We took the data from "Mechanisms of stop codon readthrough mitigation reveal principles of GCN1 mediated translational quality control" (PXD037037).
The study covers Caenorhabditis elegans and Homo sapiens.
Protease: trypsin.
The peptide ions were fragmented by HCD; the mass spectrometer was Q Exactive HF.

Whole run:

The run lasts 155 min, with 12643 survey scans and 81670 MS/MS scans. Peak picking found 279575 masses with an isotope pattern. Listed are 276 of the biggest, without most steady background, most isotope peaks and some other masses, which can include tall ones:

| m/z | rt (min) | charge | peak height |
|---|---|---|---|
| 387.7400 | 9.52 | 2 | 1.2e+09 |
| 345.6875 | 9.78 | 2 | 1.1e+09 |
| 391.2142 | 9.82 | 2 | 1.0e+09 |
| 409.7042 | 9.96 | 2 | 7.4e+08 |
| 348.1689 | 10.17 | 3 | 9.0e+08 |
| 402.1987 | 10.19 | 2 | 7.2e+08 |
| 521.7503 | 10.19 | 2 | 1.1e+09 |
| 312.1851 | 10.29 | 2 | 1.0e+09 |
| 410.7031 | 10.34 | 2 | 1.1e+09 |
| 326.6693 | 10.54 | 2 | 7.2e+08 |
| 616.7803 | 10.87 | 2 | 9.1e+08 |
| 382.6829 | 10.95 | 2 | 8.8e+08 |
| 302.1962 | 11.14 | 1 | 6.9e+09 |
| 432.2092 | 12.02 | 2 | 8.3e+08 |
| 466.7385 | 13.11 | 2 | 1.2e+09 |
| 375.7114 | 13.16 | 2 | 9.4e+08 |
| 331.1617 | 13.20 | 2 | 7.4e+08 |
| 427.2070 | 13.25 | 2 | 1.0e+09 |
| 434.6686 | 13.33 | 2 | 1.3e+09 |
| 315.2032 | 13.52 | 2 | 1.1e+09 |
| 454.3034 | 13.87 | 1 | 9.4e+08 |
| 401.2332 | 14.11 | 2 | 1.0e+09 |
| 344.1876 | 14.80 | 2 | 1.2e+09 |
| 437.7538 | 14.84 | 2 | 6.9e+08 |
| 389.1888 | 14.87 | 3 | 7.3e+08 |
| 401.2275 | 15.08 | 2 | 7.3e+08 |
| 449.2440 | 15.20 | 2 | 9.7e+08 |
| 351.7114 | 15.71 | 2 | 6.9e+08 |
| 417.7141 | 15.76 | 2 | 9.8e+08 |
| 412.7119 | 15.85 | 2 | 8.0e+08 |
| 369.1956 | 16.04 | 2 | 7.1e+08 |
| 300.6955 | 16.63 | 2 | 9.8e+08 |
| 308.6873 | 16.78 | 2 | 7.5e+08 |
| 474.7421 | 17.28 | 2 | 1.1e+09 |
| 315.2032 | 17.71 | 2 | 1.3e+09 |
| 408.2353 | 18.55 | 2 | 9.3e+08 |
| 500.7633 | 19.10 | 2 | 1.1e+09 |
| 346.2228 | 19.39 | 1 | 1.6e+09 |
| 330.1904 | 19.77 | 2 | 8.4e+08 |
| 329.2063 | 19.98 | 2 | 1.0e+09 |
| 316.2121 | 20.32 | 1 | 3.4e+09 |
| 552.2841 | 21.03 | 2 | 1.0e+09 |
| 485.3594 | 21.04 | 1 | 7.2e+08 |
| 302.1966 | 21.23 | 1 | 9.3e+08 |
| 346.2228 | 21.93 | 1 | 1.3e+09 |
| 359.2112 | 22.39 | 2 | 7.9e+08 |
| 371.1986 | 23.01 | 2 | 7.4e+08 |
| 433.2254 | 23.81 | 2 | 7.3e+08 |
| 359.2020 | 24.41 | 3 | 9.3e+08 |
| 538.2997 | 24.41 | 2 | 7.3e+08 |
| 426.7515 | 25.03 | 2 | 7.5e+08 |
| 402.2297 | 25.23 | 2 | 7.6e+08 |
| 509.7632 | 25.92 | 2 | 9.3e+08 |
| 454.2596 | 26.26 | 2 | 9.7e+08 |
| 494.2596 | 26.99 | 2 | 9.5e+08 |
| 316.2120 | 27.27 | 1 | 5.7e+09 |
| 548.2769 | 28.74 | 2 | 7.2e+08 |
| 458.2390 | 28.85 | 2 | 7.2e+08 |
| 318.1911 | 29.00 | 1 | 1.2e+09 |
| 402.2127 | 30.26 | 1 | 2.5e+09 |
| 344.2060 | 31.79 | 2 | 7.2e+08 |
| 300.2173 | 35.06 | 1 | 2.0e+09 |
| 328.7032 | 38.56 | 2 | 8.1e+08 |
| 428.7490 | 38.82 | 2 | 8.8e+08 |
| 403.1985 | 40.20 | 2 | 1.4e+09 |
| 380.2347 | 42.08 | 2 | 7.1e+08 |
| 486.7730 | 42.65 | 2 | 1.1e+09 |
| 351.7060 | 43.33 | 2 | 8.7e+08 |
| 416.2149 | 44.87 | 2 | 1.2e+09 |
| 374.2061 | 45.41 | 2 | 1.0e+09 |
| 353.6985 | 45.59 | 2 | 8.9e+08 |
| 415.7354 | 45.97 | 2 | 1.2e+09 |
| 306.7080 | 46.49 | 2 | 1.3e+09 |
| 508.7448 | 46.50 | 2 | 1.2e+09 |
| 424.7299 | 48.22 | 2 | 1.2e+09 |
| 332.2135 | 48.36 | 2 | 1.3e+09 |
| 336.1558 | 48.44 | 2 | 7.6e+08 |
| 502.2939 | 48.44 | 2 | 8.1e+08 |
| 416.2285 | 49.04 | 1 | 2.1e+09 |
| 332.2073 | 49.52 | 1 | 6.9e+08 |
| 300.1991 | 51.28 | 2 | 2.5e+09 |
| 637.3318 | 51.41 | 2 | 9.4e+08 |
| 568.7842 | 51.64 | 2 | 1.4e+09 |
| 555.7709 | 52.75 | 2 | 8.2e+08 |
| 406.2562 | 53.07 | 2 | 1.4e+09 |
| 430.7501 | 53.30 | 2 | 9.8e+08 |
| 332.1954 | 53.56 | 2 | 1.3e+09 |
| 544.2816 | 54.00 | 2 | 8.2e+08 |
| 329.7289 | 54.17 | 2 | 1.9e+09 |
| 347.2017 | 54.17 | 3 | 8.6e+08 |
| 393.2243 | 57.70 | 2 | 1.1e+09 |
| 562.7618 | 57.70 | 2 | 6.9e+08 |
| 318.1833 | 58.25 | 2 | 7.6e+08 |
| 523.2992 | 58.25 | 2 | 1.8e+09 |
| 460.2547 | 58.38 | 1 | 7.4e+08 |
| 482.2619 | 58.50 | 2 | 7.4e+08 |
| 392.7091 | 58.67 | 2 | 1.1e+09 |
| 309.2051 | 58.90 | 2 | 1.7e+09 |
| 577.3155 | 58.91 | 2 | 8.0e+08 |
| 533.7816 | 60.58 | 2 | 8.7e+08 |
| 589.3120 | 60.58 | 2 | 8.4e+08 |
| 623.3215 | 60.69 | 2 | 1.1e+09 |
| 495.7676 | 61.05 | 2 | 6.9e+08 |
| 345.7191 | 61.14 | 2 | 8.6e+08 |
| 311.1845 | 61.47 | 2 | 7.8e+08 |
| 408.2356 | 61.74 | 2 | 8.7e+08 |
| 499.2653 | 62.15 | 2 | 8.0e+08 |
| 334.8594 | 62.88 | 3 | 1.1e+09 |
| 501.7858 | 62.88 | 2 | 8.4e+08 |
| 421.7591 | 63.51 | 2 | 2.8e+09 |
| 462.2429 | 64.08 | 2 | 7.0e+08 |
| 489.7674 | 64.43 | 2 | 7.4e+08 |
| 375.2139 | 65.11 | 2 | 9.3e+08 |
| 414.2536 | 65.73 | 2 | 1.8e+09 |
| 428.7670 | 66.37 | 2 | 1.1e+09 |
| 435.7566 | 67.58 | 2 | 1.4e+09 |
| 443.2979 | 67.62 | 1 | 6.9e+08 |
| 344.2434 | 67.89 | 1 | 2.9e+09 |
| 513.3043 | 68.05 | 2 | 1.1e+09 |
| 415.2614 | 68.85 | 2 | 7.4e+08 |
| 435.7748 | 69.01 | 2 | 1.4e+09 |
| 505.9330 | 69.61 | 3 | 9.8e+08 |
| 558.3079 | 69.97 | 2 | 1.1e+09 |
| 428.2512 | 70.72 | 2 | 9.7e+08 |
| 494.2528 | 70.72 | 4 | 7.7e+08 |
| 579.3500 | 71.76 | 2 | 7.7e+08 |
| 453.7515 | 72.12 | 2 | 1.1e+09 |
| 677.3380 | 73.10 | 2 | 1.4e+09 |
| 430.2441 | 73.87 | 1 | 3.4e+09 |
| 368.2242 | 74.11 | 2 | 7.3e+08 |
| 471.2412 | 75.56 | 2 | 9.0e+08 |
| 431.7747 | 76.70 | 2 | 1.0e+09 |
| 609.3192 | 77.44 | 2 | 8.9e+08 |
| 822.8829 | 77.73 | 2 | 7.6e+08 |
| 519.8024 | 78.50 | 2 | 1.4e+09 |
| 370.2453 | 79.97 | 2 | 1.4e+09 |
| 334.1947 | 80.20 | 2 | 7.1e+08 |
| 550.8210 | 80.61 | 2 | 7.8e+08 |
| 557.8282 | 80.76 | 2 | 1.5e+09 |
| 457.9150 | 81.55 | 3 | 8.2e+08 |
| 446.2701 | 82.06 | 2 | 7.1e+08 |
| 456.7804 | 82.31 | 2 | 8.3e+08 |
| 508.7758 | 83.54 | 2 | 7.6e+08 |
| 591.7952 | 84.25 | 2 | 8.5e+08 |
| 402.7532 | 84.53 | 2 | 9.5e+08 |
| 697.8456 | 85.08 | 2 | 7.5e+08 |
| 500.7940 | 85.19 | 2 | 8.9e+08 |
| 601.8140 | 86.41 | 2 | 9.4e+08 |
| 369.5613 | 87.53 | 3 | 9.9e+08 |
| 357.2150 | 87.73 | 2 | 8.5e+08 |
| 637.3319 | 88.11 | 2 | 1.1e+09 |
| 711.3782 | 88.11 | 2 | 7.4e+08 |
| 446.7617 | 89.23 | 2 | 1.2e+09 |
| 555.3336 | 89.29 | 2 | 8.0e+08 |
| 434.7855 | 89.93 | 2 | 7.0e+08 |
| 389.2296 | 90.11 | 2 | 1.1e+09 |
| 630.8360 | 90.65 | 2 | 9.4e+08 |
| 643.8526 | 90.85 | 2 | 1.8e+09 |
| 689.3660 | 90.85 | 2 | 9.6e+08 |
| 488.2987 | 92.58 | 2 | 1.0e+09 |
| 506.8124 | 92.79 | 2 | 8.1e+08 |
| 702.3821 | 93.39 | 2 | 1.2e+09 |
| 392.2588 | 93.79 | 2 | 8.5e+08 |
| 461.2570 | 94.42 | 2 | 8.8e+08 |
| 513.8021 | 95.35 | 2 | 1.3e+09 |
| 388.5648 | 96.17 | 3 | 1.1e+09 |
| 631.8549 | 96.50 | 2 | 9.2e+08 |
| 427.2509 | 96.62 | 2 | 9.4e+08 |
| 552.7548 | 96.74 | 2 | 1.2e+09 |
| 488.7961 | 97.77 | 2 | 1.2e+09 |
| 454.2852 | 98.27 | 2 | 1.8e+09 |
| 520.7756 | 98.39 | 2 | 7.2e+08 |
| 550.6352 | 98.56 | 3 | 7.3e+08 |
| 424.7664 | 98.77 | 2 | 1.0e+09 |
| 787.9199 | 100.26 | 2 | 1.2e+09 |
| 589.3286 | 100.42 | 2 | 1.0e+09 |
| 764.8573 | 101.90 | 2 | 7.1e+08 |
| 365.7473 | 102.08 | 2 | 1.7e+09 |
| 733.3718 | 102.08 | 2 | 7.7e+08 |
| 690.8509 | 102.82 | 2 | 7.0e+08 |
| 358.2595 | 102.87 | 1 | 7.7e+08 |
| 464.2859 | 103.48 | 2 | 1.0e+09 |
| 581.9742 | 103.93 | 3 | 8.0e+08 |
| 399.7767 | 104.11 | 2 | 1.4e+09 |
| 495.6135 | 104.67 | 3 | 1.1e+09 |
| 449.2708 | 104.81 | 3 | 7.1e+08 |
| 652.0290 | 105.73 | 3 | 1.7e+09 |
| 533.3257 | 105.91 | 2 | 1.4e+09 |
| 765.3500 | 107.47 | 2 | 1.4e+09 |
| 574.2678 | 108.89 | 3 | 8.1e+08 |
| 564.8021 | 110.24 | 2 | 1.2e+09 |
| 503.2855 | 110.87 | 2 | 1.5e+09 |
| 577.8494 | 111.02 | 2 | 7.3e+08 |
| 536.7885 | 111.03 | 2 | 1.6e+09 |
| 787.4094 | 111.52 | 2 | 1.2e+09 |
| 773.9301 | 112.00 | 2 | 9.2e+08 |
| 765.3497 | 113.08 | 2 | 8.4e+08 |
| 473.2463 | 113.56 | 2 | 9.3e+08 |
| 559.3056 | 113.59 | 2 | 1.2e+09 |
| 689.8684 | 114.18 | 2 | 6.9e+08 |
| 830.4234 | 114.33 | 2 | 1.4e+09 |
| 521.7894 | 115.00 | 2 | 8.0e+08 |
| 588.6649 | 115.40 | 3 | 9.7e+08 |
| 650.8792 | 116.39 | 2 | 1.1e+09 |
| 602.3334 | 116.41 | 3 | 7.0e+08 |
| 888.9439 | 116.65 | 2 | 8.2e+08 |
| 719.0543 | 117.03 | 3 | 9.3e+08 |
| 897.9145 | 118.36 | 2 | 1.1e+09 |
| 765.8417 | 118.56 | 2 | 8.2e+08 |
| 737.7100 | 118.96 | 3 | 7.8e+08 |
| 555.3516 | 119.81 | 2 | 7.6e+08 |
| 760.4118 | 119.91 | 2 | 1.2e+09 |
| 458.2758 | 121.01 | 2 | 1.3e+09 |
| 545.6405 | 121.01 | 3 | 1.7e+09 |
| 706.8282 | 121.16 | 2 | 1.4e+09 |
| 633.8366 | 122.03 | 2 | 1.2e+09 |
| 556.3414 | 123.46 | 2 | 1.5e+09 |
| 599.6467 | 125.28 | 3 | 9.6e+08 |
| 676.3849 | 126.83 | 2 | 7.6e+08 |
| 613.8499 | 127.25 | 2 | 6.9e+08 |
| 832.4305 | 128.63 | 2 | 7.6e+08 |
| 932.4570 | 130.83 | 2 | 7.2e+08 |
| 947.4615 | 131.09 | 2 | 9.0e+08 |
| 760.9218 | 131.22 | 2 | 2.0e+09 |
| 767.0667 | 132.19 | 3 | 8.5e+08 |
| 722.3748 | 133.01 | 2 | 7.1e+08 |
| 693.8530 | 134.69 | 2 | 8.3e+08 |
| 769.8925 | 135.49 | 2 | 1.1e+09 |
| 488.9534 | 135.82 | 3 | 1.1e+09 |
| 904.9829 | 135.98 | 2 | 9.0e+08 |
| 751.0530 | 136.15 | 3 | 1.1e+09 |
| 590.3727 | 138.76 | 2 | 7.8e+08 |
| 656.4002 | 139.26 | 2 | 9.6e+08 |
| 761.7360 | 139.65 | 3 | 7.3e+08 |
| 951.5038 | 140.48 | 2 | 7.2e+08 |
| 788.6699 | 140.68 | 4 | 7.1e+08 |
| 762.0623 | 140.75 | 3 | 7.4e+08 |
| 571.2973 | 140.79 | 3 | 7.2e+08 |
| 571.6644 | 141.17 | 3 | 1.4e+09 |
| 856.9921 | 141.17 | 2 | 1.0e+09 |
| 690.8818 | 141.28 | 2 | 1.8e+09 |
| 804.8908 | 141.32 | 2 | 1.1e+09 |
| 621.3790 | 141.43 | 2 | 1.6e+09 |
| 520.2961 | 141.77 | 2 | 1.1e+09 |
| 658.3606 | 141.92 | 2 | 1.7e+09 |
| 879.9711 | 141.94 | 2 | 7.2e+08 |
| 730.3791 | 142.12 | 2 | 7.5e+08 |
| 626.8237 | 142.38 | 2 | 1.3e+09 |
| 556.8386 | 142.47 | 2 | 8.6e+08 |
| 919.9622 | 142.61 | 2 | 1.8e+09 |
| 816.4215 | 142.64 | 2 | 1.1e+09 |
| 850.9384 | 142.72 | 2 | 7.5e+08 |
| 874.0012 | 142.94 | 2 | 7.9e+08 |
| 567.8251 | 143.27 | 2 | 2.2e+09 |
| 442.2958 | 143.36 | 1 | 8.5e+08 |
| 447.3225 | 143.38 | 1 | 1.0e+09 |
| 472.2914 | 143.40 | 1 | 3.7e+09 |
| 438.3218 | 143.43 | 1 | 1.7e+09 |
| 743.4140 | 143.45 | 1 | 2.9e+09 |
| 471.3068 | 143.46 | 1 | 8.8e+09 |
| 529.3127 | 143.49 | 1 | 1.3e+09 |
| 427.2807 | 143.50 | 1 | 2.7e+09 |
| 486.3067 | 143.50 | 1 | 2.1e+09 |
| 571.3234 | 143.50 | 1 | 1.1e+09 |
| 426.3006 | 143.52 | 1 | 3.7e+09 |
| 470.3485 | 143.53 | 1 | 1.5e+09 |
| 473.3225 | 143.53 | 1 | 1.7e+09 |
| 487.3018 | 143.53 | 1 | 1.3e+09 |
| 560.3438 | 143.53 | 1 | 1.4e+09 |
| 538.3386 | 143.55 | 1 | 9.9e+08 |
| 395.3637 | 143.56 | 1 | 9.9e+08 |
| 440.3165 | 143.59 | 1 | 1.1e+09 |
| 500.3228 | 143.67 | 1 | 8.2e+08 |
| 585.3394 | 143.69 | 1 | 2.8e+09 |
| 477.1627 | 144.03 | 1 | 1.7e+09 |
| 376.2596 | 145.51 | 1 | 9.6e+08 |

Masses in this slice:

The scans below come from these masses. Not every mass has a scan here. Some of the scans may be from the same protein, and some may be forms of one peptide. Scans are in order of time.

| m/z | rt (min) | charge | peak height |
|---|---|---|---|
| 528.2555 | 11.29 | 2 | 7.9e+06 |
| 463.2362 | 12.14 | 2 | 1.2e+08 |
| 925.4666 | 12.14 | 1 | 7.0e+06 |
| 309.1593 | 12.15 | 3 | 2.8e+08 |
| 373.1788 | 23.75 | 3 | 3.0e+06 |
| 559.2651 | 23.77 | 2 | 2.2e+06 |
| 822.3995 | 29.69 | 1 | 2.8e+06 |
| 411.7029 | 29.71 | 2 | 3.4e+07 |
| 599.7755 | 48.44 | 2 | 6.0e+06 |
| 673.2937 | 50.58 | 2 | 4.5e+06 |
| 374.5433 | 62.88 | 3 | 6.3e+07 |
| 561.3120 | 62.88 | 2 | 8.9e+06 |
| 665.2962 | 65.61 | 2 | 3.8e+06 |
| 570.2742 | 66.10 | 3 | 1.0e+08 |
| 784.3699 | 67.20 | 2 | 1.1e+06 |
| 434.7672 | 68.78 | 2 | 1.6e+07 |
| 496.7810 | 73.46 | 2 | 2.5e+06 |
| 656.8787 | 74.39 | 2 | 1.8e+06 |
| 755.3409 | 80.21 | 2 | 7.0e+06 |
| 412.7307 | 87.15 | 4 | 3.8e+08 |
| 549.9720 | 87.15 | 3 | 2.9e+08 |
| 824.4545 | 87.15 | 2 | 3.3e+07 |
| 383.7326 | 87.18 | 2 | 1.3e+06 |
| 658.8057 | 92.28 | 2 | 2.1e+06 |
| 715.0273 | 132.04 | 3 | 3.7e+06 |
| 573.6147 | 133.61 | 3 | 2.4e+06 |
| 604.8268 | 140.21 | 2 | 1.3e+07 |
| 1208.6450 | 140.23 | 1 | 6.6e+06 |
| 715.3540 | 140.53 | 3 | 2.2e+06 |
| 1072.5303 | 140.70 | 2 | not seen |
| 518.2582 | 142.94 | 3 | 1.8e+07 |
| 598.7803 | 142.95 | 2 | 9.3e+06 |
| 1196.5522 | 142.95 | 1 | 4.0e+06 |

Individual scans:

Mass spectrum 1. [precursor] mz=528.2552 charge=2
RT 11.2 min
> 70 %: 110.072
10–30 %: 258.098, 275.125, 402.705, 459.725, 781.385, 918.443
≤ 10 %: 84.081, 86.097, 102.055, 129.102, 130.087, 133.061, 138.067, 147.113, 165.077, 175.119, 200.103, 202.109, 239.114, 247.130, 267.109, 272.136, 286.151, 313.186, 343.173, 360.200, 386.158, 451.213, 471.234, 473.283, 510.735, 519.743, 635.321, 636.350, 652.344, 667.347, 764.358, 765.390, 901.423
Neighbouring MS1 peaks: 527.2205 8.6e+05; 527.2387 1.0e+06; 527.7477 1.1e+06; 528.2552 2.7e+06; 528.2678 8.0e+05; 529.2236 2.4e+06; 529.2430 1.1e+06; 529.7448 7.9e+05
Possible peptides: not identified

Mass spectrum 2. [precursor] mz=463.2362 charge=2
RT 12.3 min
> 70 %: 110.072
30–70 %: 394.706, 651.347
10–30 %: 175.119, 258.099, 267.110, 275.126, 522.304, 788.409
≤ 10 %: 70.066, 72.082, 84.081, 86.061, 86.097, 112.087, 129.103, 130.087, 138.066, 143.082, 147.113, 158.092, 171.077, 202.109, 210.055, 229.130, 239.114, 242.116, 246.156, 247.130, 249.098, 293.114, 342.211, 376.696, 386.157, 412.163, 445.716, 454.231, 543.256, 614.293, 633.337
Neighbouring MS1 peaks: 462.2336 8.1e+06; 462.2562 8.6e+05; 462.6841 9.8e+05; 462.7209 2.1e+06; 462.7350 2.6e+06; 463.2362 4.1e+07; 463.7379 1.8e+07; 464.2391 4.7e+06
Possible peptides: {"HHEYLAR": "99%"}
Fragment matches:
  175.119 y1
  246.156 y2
  522.304 y4
  651.347 y5
  788.409 y6
  394.706 y6++
  275.126 b2
  158.092 y1-NH3
  229.130 y2-NH3
  342.211 y3-NH3
  633.337 y5-H2O
  386.157 b3-H2O
  247.130 a2
  454.231 p-H2O++
  239.114 int(HE-CO)
  249.098 int(HE-H2O)
  267.110 int(HE)
  293.114 int(EY)
  543.256 int(HEYL)
  86.097 L/I immonium
  110.072 H immonium
  112.087 R-NH3 immonium

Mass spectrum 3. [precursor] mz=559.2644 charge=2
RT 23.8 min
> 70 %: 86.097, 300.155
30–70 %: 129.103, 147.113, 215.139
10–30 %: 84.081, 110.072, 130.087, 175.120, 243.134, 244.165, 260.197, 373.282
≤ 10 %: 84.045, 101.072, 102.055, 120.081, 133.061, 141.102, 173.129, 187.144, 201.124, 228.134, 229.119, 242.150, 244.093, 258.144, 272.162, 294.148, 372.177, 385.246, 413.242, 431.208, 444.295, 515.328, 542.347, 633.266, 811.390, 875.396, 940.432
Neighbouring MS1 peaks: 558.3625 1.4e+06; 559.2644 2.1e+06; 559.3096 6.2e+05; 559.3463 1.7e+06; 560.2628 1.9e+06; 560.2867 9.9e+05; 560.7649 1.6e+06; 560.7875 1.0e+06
Possible peptides: {"IEELSDHM(ox)K": "99%"}
Fragment matches:
  147.113 y1
  294.148 y2
  431.208 y3
  633.266 y5
  875.396 y7
  243.134 b2
  372.177 b3
  129.103 y1-H2O
  130.087 y1-NH3
  811.390 y7-CH4SO
  940.432 y8-CH4SO
  215.139 a2
  173.129 int(LS-CO)
  201.124 int(LS)
  84.045 E-H2O immonium
  84.081 K-NH3 immonium
  86.097 L/I immonium
  102.055 E immonium
  110.072 H immonium

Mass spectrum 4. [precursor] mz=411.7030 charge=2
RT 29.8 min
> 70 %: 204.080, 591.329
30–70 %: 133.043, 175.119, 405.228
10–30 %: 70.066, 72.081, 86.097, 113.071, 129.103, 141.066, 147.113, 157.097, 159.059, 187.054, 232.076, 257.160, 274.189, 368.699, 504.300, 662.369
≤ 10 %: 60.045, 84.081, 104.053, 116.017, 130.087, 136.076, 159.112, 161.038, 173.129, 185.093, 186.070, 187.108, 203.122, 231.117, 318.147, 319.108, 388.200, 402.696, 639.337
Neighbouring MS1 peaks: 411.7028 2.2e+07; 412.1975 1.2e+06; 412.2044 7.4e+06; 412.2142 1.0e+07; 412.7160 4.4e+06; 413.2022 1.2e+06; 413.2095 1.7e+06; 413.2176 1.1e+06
Possible peptides: {"C(cam)ASVMVR": "99%"}
Fragment matches:
  175.119 y1
  274.189 y2
  405.228 y3
  504.300 y4
  591.329 y5
  662.369 y6
  232.076 b2
  319.108 b3
  257.160 y2-NH3
  388.200 y3-NH3
  133.043 a1
  204.080 a2
  402.696 p-H2O++
  159.112 int(SV-CO)
  187.108 int(SV)
  203.122 int(VM-CO)
  231.117 int(VM)
  318.147 int(SVM)
  60.045 S immonium
  72.081 V immonium
  104.053 M immonium

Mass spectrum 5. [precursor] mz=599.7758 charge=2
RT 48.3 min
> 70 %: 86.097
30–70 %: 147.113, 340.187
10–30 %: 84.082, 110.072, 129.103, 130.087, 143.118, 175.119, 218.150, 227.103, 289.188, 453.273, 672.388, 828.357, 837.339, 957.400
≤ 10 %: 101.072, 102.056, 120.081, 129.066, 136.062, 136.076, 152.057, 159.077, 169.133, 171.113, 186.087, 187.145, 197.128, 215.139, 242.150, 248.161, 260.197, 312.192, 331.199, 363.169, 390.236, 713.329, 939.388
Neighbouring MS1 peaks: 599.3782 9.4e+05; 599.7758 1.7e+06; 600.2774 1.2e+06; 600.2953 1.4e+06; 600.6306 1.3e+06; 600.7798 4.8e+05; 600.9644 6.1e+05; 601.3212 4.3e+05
Possible peptides: {"AGIEDC(cam)YTAAK": "99%"}
Fragment matches:
  147.113 y1
  218.150 y2
  289.188 y3
  390.236 y4
  713.329 y6
  828.357 y7
  957.400 y8
  129.066 b2
  242.150 b3
  129.103 y1-H2O
  130.087 y1-NH3
  939.388 y8-H2O
  101.072 a2
  143.118 int(GI-CO)
  171.113 int(GI)
  84.082 K-NH3 immonium
  86.097 L/I immonium
  102.056 E immonium
  136.076 Y immonium

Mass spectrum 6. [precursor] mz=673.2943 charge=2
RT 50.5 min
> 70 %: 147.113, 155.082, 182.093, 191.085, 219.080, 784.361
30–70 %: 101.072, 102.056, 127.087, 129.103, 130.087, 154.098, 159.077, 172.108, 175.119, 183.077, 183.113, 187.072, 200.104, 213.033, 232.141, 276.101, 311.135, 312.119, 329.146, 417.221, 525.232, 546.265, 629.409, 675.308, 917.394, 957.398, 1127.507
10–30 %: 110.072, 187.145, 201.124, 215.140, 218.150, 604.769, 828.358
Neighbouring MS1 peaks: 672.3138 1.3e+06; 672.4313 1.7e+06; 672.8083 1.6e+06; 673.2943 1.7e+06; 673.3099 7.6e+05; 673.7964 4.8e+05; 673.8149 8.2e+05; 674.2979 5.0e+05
Against scan 5, the neutral mass is about 147.04 Da heavier. Recurring here: that scan's y1, y2, y7 and y8. Shifted by that mass: that scan's b2 to 276.101 (b3 here).
Possible peptides: {"M(ox)AGIEDC(cam)YTAAK": "99%"}
Fragment matches:
  147.113 y1
  218.150 y2
  828.358 y7
  957.398 y8
  1127.507 y10
  219.080 b2
  276.101 b3
  129.103 y1-H2O
  130.087 y1-NH3
  201.124 y2-NH3
  155.082 b2-CH4SO
  191.085 a2
  102.056 E immonium

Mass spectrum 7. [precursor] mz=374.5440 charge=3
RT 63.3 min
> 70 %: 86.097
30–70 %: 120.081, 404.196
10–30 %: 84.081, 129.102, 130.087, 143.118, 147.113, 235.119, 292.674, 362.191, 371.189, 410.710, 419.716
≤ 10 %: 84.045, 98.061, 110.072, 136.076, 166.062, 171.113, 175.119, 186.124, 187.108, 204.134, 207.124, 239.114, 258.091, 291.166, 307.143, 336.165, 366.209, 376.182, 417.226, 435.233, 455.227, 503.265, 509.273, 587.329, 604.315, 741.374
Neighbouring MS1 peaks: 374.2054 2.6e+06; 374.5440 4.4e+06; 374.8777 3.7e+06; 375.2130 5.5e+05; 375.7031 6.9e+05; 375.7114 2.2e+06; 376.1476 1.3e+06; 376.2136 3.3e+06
Possible peptides: {"IGLPHTVPC(cam)K": "99%"}
Fragment matches:
  147.113 y1
  307.143 y2
  404.196 y3
  503.265 y4
  604.315 y5
  741.374 y6
  371.189 y6++
  419.716 y7++
  171.113 b2
  129.102 y1-H2O
  130.087 y1-NH3
  410.710 y7-H2O++
  143.118 a2
  207.124 int(PH-CO)
  235.119 int(PH)
  239.114 int(HT)
  258.091 int(PC(cam))
  336.165 int(PHT)
  435.233 int(PHTV)
  84.081 K-NH3 immonium
  86.097 L/I immonium
  110.072 H immonium

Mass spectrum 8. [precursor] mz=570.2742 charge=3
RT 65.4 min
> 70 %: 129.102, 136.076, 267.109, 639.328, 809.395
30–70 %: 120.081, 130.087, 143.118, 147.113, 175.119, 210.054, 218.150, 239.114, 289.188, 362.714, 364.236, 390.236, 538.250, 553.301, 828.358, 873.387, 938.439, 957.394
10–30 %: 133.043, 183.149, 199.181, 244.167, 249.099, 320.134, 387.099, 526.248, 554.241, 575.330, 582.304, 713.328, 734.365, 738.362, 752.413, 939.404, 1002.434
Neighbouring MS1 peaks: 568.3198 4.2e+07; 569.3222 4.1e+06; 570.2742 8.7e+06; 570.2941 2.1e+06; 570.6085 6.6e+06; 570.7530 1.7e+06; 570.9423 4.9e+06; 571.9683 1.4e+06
Relative to scan 6, this peptide measures about 363.23 Da heavier. Shared peaks include scan 6's y1, y2, y7 and y8. Moved by the same mass: that scan's b2 to 582.304 (b5 here), b3 to 639.328 (b6 here).
Possible peptides: {"LLHM(ox)AGIEDC(cam)YTAAK": "99%"}
Fragment matches:
  147.113 y1
  218.150 y2
  289.188 y3
  390.236 y4
  553.301 y5
  713.328 y6
  828.358 y7
  957.394 y8
  364.236 b3
  582.304 b5
  639.328 b6
  752.413 b7
  129.102 y1-H2O
  130.087 y1-NH3
  575.330 b6-CH4SO
  199.181 a2
  133.043 C(cam) immonium
  136.076 Y immonium

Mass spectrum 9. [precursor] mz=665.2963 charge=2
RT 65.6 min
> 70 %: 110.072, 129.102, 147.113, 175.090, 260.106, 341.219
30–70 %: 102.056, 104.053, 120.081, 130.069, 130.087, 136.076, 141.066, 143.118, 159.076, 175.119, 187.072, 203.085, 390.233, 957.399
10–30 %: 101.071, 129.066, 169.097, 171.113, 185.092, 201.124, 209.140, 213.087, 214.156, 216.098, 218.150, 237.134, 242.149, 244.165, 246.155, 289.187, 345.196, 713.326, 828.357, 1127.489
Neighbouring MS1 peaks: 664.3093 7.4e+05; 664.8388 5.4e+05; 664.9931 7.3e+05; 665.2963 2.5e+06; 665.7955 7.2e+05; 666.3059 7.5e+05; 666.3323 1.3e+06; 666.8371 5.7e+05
Compared with scan 6, the neutral mass is about 16.00 Da lighter. Shared peaks include scan 6's y1, y2, y7 and y8. Moved by the same mass: scan 6's b2 to 203.085, b3 to 260.106.
Possible peptides: {"MAGIEDC(cam)YTAAK": "99%"}
Fragment matches:
  147.113 y1
  218.150 y2
  289.187 y3
  390.233 y4
  713.326 y6
  828.357 y7
  957.399 y8
  203.085 b2
  260.106 b3
  129.102 y1-H2O
  130.087 y1-NH3
  201.124 y2-NH3
  175.090 a2
  101.071 int(AG-CO)
  129.066 int(AG)
  143.118 int(GI-CO)
  171.113 int(GI)
  242.149 int(AGI)
  102.056 E immonium
  104.053 M immonium
  136.076 Y immonium

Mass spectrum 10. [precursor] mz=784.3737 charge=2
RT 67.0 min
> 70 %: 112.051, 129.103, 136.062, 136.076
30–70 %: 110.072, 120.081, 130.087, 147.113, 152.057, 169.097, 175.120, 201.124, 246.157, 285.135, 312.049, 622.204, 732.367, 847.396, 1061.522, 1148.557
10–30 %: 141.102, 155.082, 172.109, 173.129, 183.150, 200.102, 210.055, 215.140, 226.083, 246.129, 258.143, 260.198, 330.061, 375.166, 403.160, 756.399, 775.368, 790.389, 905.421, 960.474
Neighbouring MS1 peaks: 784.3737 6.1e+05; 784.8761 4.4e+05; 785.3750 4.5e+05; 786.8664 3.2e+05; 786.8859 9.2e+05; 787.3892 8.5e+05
Possible peptides: {"QAGYSTIDVNASDAR": "99%"}
Fragment matches:
  175.120 y1
  246.157 y2
  732.367 y7
  847.396 y8
  960.474 y9
  1061.522 y10
  1148.557 y11
  200.102 b2
  403.160 b4-NH3
  172.109 a2
  775.368 p-H2O++
  136.076 Y immonium

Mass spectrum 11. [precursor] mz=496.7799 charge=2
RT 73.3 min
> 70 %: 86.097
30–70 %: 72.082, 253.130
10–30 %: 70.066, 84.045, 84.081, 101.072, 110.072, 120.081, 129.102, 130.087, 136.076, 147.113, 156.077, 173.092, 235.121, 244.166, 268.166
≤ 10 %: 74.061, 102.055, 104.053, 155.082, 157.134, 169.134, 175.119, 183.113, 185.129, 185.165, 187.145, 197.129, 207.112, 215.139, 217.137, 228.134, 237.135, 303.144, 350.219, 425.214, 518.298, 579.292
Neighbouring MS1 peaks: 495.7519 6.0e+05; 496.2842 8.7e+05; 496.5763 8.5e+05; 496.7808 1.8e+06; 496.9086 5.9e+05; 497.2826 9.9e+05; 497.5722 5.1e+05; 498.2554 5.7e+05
Possible peptides: {"INFVTGNVK picked at isotope +1": "25%", "another sequence or form": "75%"}
Fragment matches:
  147.113 y1
  518.298 y5
  228.134 b2
  129.102 y1-H2O
  130.087 y1-NH3
  72.082 V immonium
  74.061 T immonium
  84.081 K-NH3 immonium
  86.097 L/I immonium
  120.081 F immonium

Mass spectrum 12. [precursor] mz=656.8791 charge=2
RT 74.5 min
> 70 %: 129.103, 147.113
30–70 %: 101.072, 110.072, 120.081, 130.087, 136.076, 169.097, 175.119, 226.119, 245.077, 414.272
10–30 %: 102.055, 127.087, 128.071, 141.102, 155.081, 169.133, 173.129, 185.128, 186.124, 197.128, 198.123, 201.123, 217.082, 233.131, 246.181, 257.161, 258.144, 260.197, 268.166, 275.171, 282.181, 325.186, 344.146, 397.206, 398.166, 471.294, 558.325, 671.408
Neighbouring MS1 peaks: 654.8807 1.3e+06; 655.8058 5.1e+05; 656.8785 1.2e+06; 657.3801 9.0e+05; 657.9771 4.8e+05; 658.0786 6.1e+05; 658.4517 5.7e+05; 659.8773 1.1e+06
Possible peptides: {"DEVLK(cam)ISPVQK": "75%", "another sequence or form": "25%"}
Fragment matches:
  147.113 y1
  275.171 y2
  471.294 y4
  558.325 y5
  671.408 y6
  245.077 b2
  344.146 b3
  129.103 y1-H2O
  130.087 y1-NH3
  257.161 y2-H2O
  258.144 y2-NH3
  217.082 a2
  325.186 int(PVQ)
  101.072 Q immonium
  102.055 E immonium

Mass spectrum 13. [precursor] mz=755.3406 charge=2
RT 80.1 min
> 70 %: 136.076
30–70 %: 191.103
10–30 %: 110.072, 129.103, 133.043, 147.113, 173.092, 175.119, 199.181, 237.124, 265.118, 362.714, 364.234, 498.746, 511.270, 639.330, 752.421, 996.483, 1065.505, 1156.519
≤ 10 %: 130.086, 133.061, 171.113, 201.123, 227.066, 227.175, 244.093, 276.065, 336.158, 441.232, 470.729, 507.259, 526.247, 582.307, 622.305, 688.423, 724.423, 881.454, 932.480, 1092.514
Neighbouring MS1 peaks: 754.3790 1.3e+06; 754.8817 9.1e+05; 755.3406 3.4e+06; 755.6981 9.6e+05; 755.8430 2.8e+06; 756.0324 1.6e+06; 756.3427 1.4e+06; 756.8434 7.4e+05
Relative to scan 8, the neutral mass is about 199.13 Da lighter. Shared peaks include scan 8's b3, b5 and b6. Shifted by that mass: scan 8's y4 to 191.103 (y2 here).
Possible peptides: {"LLHM(ox)AGIEDC(cam)YTA": "99%"}
Fragment matches:
  191.103 y2
  227.175 b2
  364.234 b3
  511.270 b4
  582.307 b5
  639.330 b6
  881.454 b8
  441.232 b8++
  996.483 b9
  498.746 b9++
  1156.519 b10
  173.092 y2-H2O
  336.158 y3-H2O
  932.480 b9-CH4SO
  1092.514 b10-CH4SO
  199.181 a2
  171.113 int(GI)
  237.124 int(YT-CO)
  265.118 int(YT)
  276.065 int(DC(cam))
  110.072 H immonium
  133.043 C(cam) immonium
  136.076 Y immonium

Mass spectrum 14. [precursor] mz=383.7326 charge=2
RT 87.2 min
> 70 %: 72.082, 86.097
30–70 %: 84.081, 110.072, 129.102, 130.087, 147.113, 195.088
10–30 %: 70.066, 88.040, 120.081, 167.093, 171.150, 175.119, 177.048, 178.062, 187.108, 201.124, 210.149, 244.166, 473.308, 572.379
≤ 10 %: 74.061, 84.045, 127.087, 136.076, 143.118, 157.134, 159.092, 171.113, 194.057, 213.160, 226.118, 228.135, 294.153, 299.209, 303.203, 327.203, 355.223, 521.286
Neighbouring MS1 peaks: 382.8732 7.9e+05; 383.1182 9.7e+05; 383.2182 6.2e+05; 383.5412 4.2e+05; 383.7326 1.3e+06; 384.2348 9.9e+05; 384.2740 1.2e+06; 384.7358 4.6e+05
Possible peptides: {"GHVGLGVK": "99%"}
Fragment matches:
  147.113 y1
  303.203 y3
  473.308 y5
  572.379 y6
  355.223 y7++
  195.088 b2
  294.153 b3
  521.286 b6
  129.102 y1-H2O
  130.087 y1-NH3
  167.093 a2
  143.118 int(GL-CO)
  171.113 int(GL)
  228.135 int(GLG)
  327.203 int(VGLG)
  72.082 V immonium
  84.081 K-NH3 immonium
  86.097 L/I immonium
  110.072 H immonium

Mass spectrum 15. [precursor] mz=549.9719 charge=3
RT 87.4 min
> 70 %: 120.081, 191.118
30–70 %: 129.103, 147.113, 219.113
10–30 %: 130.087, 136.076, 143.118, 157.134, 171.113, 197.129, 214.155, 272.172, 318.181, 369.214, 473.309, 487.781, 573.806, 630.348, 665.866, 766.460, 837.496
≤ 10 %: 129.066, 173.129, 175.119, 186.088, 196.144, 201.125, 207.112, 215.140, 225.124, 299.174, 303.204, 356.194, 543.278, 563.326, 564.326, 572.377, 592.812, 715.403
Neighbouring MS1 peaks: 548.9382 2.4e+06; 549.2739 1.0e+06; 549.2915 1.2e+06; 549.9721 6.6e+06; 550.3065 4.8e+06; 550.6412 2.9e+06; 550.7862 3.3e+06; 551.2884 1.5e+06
Compared with scan 14, the neutral mass is about 881.44 Da heavier. The two peak together, so the shorter may have broken off the longer in the ion source. Shared peaks include that scan's y1, y3, y5 and y6.
Possible peptides: {"AFVAIGDHAGHVGLGVK": "99%"}
Fragment matches:
  147.113 y1
  303.204 y3
  473.309 y5
  572.377 y6
  766.460 y8
  837.496 y9
  487.781 y10++
  573.806 y12++
  630.348 y13++
  665.866 y14++
  715.403 y15++
  219.113 b2
  318.181 b3
  129.103 y1-H2O
  130.087 y1-NH3
  191.118 a2
  129.066 int(AG)
  143.118 int(VA-CO)
  171.113 int(VA)
  120.081 F immonium

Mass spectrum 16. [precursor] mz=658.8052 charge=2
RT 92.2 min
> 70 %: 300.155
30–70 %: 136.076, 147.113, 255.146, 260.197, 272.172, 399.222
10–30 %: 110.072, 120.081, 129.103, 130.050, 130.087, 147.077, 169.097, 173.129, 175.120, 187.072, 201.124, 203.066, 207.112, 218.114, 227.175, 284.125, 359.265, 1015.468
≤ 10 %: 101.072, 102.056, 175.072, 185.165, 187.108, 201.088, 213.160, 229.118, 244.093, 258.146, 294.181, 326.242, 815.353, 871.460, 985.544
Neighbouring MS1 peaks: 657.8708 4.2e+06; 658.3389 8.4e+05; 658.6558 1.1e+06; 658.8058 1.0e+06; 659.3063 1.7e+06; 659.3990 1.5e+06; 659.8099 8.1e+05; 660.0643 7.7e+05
Possible peptides: {"DSVSLYNDEFK": "99%"}
Fragment matches:
  147.113 y1
  294.181 y2
  815.353 y6
  1015.468 y8
  203.066 b2
  129.103 y1-H2O
  130.087 y1-NH3
  284.125 b3-H2O
  175.072 a2
  102.056 E immonium
  120.081 F immonium
  136.076 Y immonium

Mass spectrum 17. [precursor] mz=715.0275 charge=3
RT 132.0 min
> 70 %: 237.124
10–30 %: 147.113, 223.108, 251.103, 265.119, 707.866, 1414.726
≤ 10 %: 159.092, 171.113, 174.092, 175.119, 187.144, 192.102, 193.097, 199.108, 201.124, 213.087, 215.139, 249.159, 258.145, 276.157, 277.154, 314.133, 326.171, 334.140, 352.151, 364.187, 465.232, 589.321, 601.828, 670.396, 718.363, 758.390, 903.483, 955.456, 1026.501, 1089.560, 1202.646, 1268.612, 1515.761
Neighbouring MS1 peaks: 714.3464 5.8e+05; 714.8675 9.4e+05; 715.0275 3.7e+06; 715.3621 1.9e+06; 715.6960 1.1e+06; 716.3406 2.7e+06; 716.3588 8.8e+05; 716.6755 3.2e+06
Possible peptides: {"TYSYLTPDLWK(cam)EEALEK": "90%"}
Fragment matches:
  147.113 y1
  276.157 y2
  589.321 y5
  718.363 y6
  903.483 y7
  1089.560 y8
  1202.646 y9
  601.828 y9++
  1414.726 y11
  707.866 y11++
  1515.761 y12
  758.390 y12++
  265.119 b2
  352.151 b3
  258.145 y2-H2O
  334.140 b3-H2O
  237.124 a2
  171.113 int(TP-CO)
  187.144 int(LT-CO)
  199.108 int(TP)
  213.087 int(PD)
  215.139 int(LT)
  223.108 int(YS-CO)
  249.159 int(YL-CO)
  251.103 int(YS)
  277.154 int(YL)
  314.133 int(TPD)
  326.171 int(PDL)
  364.187 int(SYL)
  159.092 W immonium

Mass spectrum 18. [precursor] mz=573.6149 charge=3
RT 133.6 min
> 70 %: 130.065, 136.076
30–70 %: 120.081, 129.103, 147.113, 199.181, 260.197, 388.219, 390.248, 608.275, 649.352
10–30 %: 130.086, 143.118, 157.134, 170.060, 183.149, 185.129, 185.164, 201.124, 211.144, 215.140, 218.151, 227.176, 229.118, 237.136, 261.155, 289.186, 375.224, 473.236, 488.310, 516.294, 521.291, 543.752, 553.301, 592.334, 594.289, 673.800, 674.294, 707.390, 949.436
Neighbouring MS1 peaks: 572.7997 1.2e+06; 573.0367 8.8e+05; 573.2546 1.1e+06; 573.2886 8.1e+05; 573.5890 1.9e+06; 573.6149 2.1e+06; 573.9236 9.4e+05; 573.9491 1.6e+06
Relative to scan 8, this peptide measures about 10.02 Da heavier. Recurring here: that scan's y1, y2, y3 and y5. Moved by the same mass: that scan's b5 to 592.334, b6 to 649.352.
Possible peptides: {"(+26)-LLHMAGIEDC(cam)YTAAK": "90%"}
Fragment matches:
  147.113 y1
  218.151 y2
  289.186 y3
  553.301 y5
  390.248 b3
  521.291 b4
  592.334 b5
  649.352 b6
  129.103 y1-H2O
  130.086 y1-NH3
  201.124 y2-NH3
  136.076 Y immonium

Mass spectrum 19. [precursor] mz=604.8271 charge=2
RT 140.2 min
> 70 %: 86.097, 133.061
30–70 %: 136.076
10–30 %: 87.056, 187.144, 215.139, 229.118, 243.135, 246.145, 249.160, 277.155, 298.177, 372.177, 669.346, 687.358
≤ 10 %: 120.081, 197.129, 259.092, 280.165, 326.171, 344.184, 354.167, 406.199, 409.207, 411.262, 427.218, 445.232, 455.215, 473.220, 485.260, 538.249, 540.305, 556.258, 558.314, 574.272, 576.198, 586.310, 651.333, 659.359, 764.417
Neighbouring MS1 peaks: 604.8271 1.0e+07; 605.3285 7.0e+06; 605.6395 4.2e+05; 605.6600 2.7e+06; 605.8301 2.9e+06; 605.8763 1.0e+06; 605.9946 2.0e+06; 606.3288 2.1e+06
Possible peptides: {"ITTLEEIYLN": "95%"}
Fragment matches:
  133.061 y1
  246.145 y2
  409.207 y3
  651.333 y5
  215.139 b2
  558.314 b5
  687.358 b6
  229.118 y2-NH3
  197.129 b2-H2O
  298.177 b3-H2O
  411.262 b4-H2O
  540.305 b5-H2O
  669.346 b6-H2O
  187.144 a2
  659.359 a6
  243.135 int(LE)
  249.160 int(IY-CO)
  259.092 int(EE)
  277.155 int(IY)
  326.171 int(TLE-H2O)
  344.184 int(TLE)
  354.167 int(LEE-H2O)
  372.177 int(LEE)
  406.199 int(EIY)
  445.232 int(TTLE)
  485.260 int(LEEI)
  86.097 L/I immonium
  87.056 N immonium
  136.076 Y immonium

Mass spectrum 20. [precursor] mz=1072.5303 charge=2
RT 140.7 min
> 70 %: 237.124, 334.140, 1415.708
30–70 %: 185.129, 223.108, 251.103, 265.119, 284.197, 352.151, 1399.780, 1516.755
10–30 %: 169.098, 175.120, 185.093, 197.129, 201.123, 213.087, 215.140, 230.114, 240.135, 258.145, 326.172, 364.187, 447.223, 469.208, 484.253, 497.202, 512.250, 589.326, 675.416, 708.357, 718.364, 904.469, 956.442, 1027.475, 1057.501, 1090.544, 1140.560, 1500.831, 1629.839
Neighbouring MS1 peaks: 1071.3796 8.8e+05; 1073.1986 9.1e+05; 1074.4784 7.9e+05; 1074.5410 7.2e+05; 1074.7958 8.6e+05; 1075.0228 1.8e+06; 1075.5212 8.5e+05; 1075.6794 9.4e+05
Compared with scan 17, this peptide measures about 0.99 Da heavier. Recurring here: that scan's b2, b3, y5 and y6. Moved by the same mass, divided by the ion's charge: that scan's y7 to 904.469, y8 to 1090.544, y11 to 1415.708, y11++ to 708.357, y12 to 1516.755.
Possible peptides: {"TYSYLTPDLWK(cm)EEALEK": "75%", "another sequence or form": "25%"}
Fragment matches:
  589.326 y5
  718.364 y6
  904.469 y7
  1090.544 y8
  1415.708 y11
  708.357 y11++
  1516.755 y12
  1629.839 y13
  265.119 b2
  352.151 b3
  258.145 y2-H2O
  334.140 b3-H2O
  497.202 b4-H2O
  237.124 a2
  185.093 int(PD-CO)
  185.129 int(AL)
  197.129 int(LT-H2O)
  213.087 int(PD)
  215.140 int(LT)
  223.108 int(YS-CO)
  251.103 int(YS)
  326.172 int(PDL)
  364.187 int(SYL)
  512.250 int(PDLW)

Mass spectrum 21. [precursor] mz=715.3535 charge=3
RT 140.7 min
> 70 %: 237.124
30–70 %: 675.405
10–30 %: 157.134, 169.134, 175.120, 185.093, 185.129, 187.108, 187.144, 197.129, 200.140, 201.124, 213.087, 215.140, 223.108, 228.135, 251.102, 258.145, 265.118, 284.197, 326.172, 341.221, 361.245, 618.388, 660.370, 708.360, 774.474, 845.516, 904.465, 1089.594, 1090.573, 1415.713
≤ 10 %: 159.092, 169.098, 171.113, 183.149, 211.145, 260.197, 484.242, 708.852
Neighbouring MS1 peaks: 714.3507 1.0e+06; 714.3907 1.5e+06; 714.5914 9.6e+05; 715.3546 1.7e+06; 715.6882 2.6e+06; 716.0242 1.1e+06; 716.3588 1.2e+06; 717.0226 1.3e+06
Possible peptides: {"TYSYLTPDLWK(cm)EEALEK": "35%", "another sequence or form": "65%"}
Fragment matches:
  904.465 y7
  1415.713 y11
  708.360 y11++
  265.118 b2
  258.145 y2-H2O
  237.124 a2
  326.172 int(PDL)
  159.092 W immonium

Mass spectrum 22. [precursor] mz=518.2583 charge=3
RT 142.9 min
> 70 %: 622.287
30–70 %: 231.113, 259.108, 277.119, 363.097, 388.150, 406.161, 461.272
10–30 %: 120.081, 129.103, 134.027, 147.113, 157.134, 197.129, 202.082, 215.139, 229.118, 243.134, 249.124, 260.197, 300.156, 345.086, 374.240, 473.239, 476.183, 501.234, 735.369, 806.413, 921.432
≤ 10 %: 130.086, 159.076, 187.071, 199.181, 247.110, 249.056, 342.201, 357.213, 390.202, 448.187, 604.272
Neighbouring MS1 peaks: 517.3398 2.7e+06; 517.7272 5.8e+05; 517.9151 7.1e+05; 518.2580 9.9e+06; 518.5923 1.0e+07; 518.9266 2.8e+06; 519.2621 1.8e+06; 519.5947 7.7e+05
Possible peptides: {"EFEIIDALC(cam)SN(deam)LK": "65%", "another sequence or form": "35%"}
Fragment matches:
  147.113 y1
  260.197 y2
  622.287 y5
  735.369 y6
  806.413 y7
  921.432 y8
  277.119 b2
  406.161 b3
  129.103 y1-H2O
  130.086 y1-NH3
  357.213 y3-H2O
  604.272 y5-H2O
  259.108 b2-H2O
  388.150 b3-H2O
  501.234 b4-H2O
  249.124 a2
  159.076 int(DA-CO)
  187.071 int(DA)
  215.139 int(EI-CO)
  229.118 int(ID)
  243.134 int(EI)
  300.156 int(IDA)
  342.201 int(IID)
  345.086 int(C(cam)SN(deam)-H2O)
  363.097 int(C(cam)SN(deam))
  390.202 int(FEI)
  476.183 int(LC(cam)SN(deam))
  120.081 F immonium

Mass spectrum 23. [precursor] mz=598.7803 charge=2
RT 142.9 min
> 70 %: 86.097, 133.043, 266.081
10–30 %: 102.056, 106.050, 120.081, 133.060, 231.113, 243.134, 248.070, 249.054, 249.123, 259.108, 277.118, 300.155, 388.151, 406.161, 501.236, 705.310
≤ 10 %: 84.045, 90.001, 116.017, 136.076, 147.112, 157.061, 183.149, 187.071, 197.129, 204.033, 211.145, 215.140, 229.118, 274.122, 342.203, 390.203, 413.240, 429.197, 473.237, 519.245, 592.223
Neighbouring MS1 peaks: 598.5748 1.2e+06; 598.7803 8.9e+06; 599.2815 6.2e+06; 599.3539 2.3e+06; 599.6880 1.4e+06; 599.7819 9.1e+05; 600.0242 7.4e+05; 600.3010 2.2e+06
Possible peptides: {"EFEIIDALC(cam)S": "99%"}
Fragment matches:
  106.050 y1
  266.081 y2
  277.118 b2
  406.161 b3
  519.245 b4
  248.070 y2-H2O
  259.108 b2-H2O
  388.151 b3-H2O
  501.236 b4-H2O
  102.056 a1
  249.123 a2
  187.071 int(DA)
  215.140 int(EI-CO)
  229.118 int(ID)
  243.134 int(EI)
  274.122 int(LC(cam))
  300.155 int(IDA)
  342.203 int(IID)
  390.203 int(FEI)
  413.240 int(IIDA)
  84.045 E-H2O immonium
  86.097 L/I immonium
  120.081 F immonium
  133.043 C(cam) immonium

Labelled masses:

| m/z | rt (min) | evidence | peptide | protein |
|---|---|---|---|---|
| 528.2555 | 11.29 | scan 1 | unknown | - |
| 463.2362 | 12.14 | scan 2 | HHEYLAR | rps-2 |
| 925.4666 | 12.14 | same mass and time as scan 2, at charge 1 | HHEYLAR | rps-2 |
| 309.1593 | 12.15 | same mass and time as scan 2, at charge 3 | HHEYLAR | rps-2 |
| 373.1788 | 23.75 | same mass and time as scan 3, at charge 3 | IEELSDHM(ox)K | tin-44 |
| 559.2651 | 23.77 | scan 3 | IEELSDHM(ox)K | tin-44 |
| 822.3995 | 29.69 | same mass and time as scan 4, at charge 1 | C(cam)ASVMVR | rps-2 |
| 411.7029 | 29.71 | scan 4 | C(cam)ASVMVR | rps-2 |
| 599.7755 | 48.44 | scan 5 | AGIEDC(cam)YTAAK | rps-2 |
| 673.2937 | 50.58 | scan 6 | M(ox)AGIEDC(cam)YTAAK | rps-2 |
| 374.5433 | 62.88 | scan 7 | IGLPHTVPC(cam)K | rps-2 |
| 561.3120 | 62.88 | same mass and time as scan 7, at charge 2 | IGLPHTVPC(cam)K | rps-2 |
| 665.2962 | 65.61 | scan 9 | MAGIEDC(cam)YTAAK | rps-2 |
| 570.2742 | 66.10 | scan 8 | LLHM(ox)AGIEDC(cam)YTAAK | rps-2 |
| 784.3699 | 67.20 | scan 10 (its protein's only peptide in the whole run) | QAGYSTIDVNASDAR | ctf-18 (rests on one peptide) |
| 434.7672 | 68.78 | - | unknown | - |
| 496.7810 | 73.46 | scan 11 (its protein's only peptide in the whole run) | INFVTGNVK picked at isotope +1 (only a guess) | hap-1, if the peptide is right (rests on one peptide) |
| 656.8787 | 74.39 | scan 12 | DEVLK(cam)ISPVQK (uncertain) | rps-2, if the peptide is right |
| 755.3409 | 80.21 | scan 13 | LLHM(ox)AGIEDC(cam)YTA | rps-2 |
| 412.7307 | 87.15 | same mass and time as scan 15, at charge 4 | AFVAIGDHAGHVGLGVK | rps-2 |
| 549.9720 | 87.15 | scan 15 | AFVAIGDHAGHVGLGVK | rps-2 |
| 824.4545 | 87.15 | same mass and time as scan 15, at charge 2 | AFVAIGDHAGHVGLGVK | rps-2 |
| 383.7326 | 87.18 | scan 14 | GHVGLGVK | rps-2 (or a close relative) |
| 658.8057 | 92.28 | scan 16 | DSVSLYNDEFK | pri-2 |
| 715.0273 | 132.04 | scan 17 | TYSYLTPDLWK(cam)EEALEK | rps-2 |
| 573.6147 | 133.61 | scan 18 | (+26)-LLHMAGIEDC(cam)YTAAK | rps-2 |
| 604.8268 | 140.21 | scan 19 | ITTLEEIYLN | rps-2 |
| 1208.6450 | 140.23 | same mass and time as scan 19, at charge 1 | ITTLEEIYLN | rps-2 |
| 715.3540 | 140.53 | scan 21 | TYSYLTPDLWK(cm)EEALEK (only a guess) | rps-2, if the peptide is right |
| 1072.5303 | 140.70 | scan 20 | TYSYLTPDLWK(cm)EEALEK (uncertain) | rps-2, if the peptide is right |
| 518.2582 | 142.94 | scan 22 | EFEIIDALC(cam)SN(deam)LK (uncertain) | rps-2, if the peptide is right |
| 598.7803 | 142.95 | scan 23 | EFEIIDALC(cam)S | rps-2 |
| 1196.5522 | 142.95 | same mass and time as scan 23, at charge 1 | EFEIIDALC(cam)S | rps-2 |

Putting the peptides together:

- Scans 2, 4, 5, 6, 7, 8, 9, 13, 14, 15, 17, 18, 19 and 23: 12 peptides of Small ribosomal subunit protein uS5 (rps-2, P51403). These scans cover residues 72-81, 87-96, 122-138, 170-179, 184-190, 209-223, 243-259 and 265-271 of its 272 residues. 1 of the peptides could also come from a close relative. Scans 12, 20, 21 and 22 may belong here too.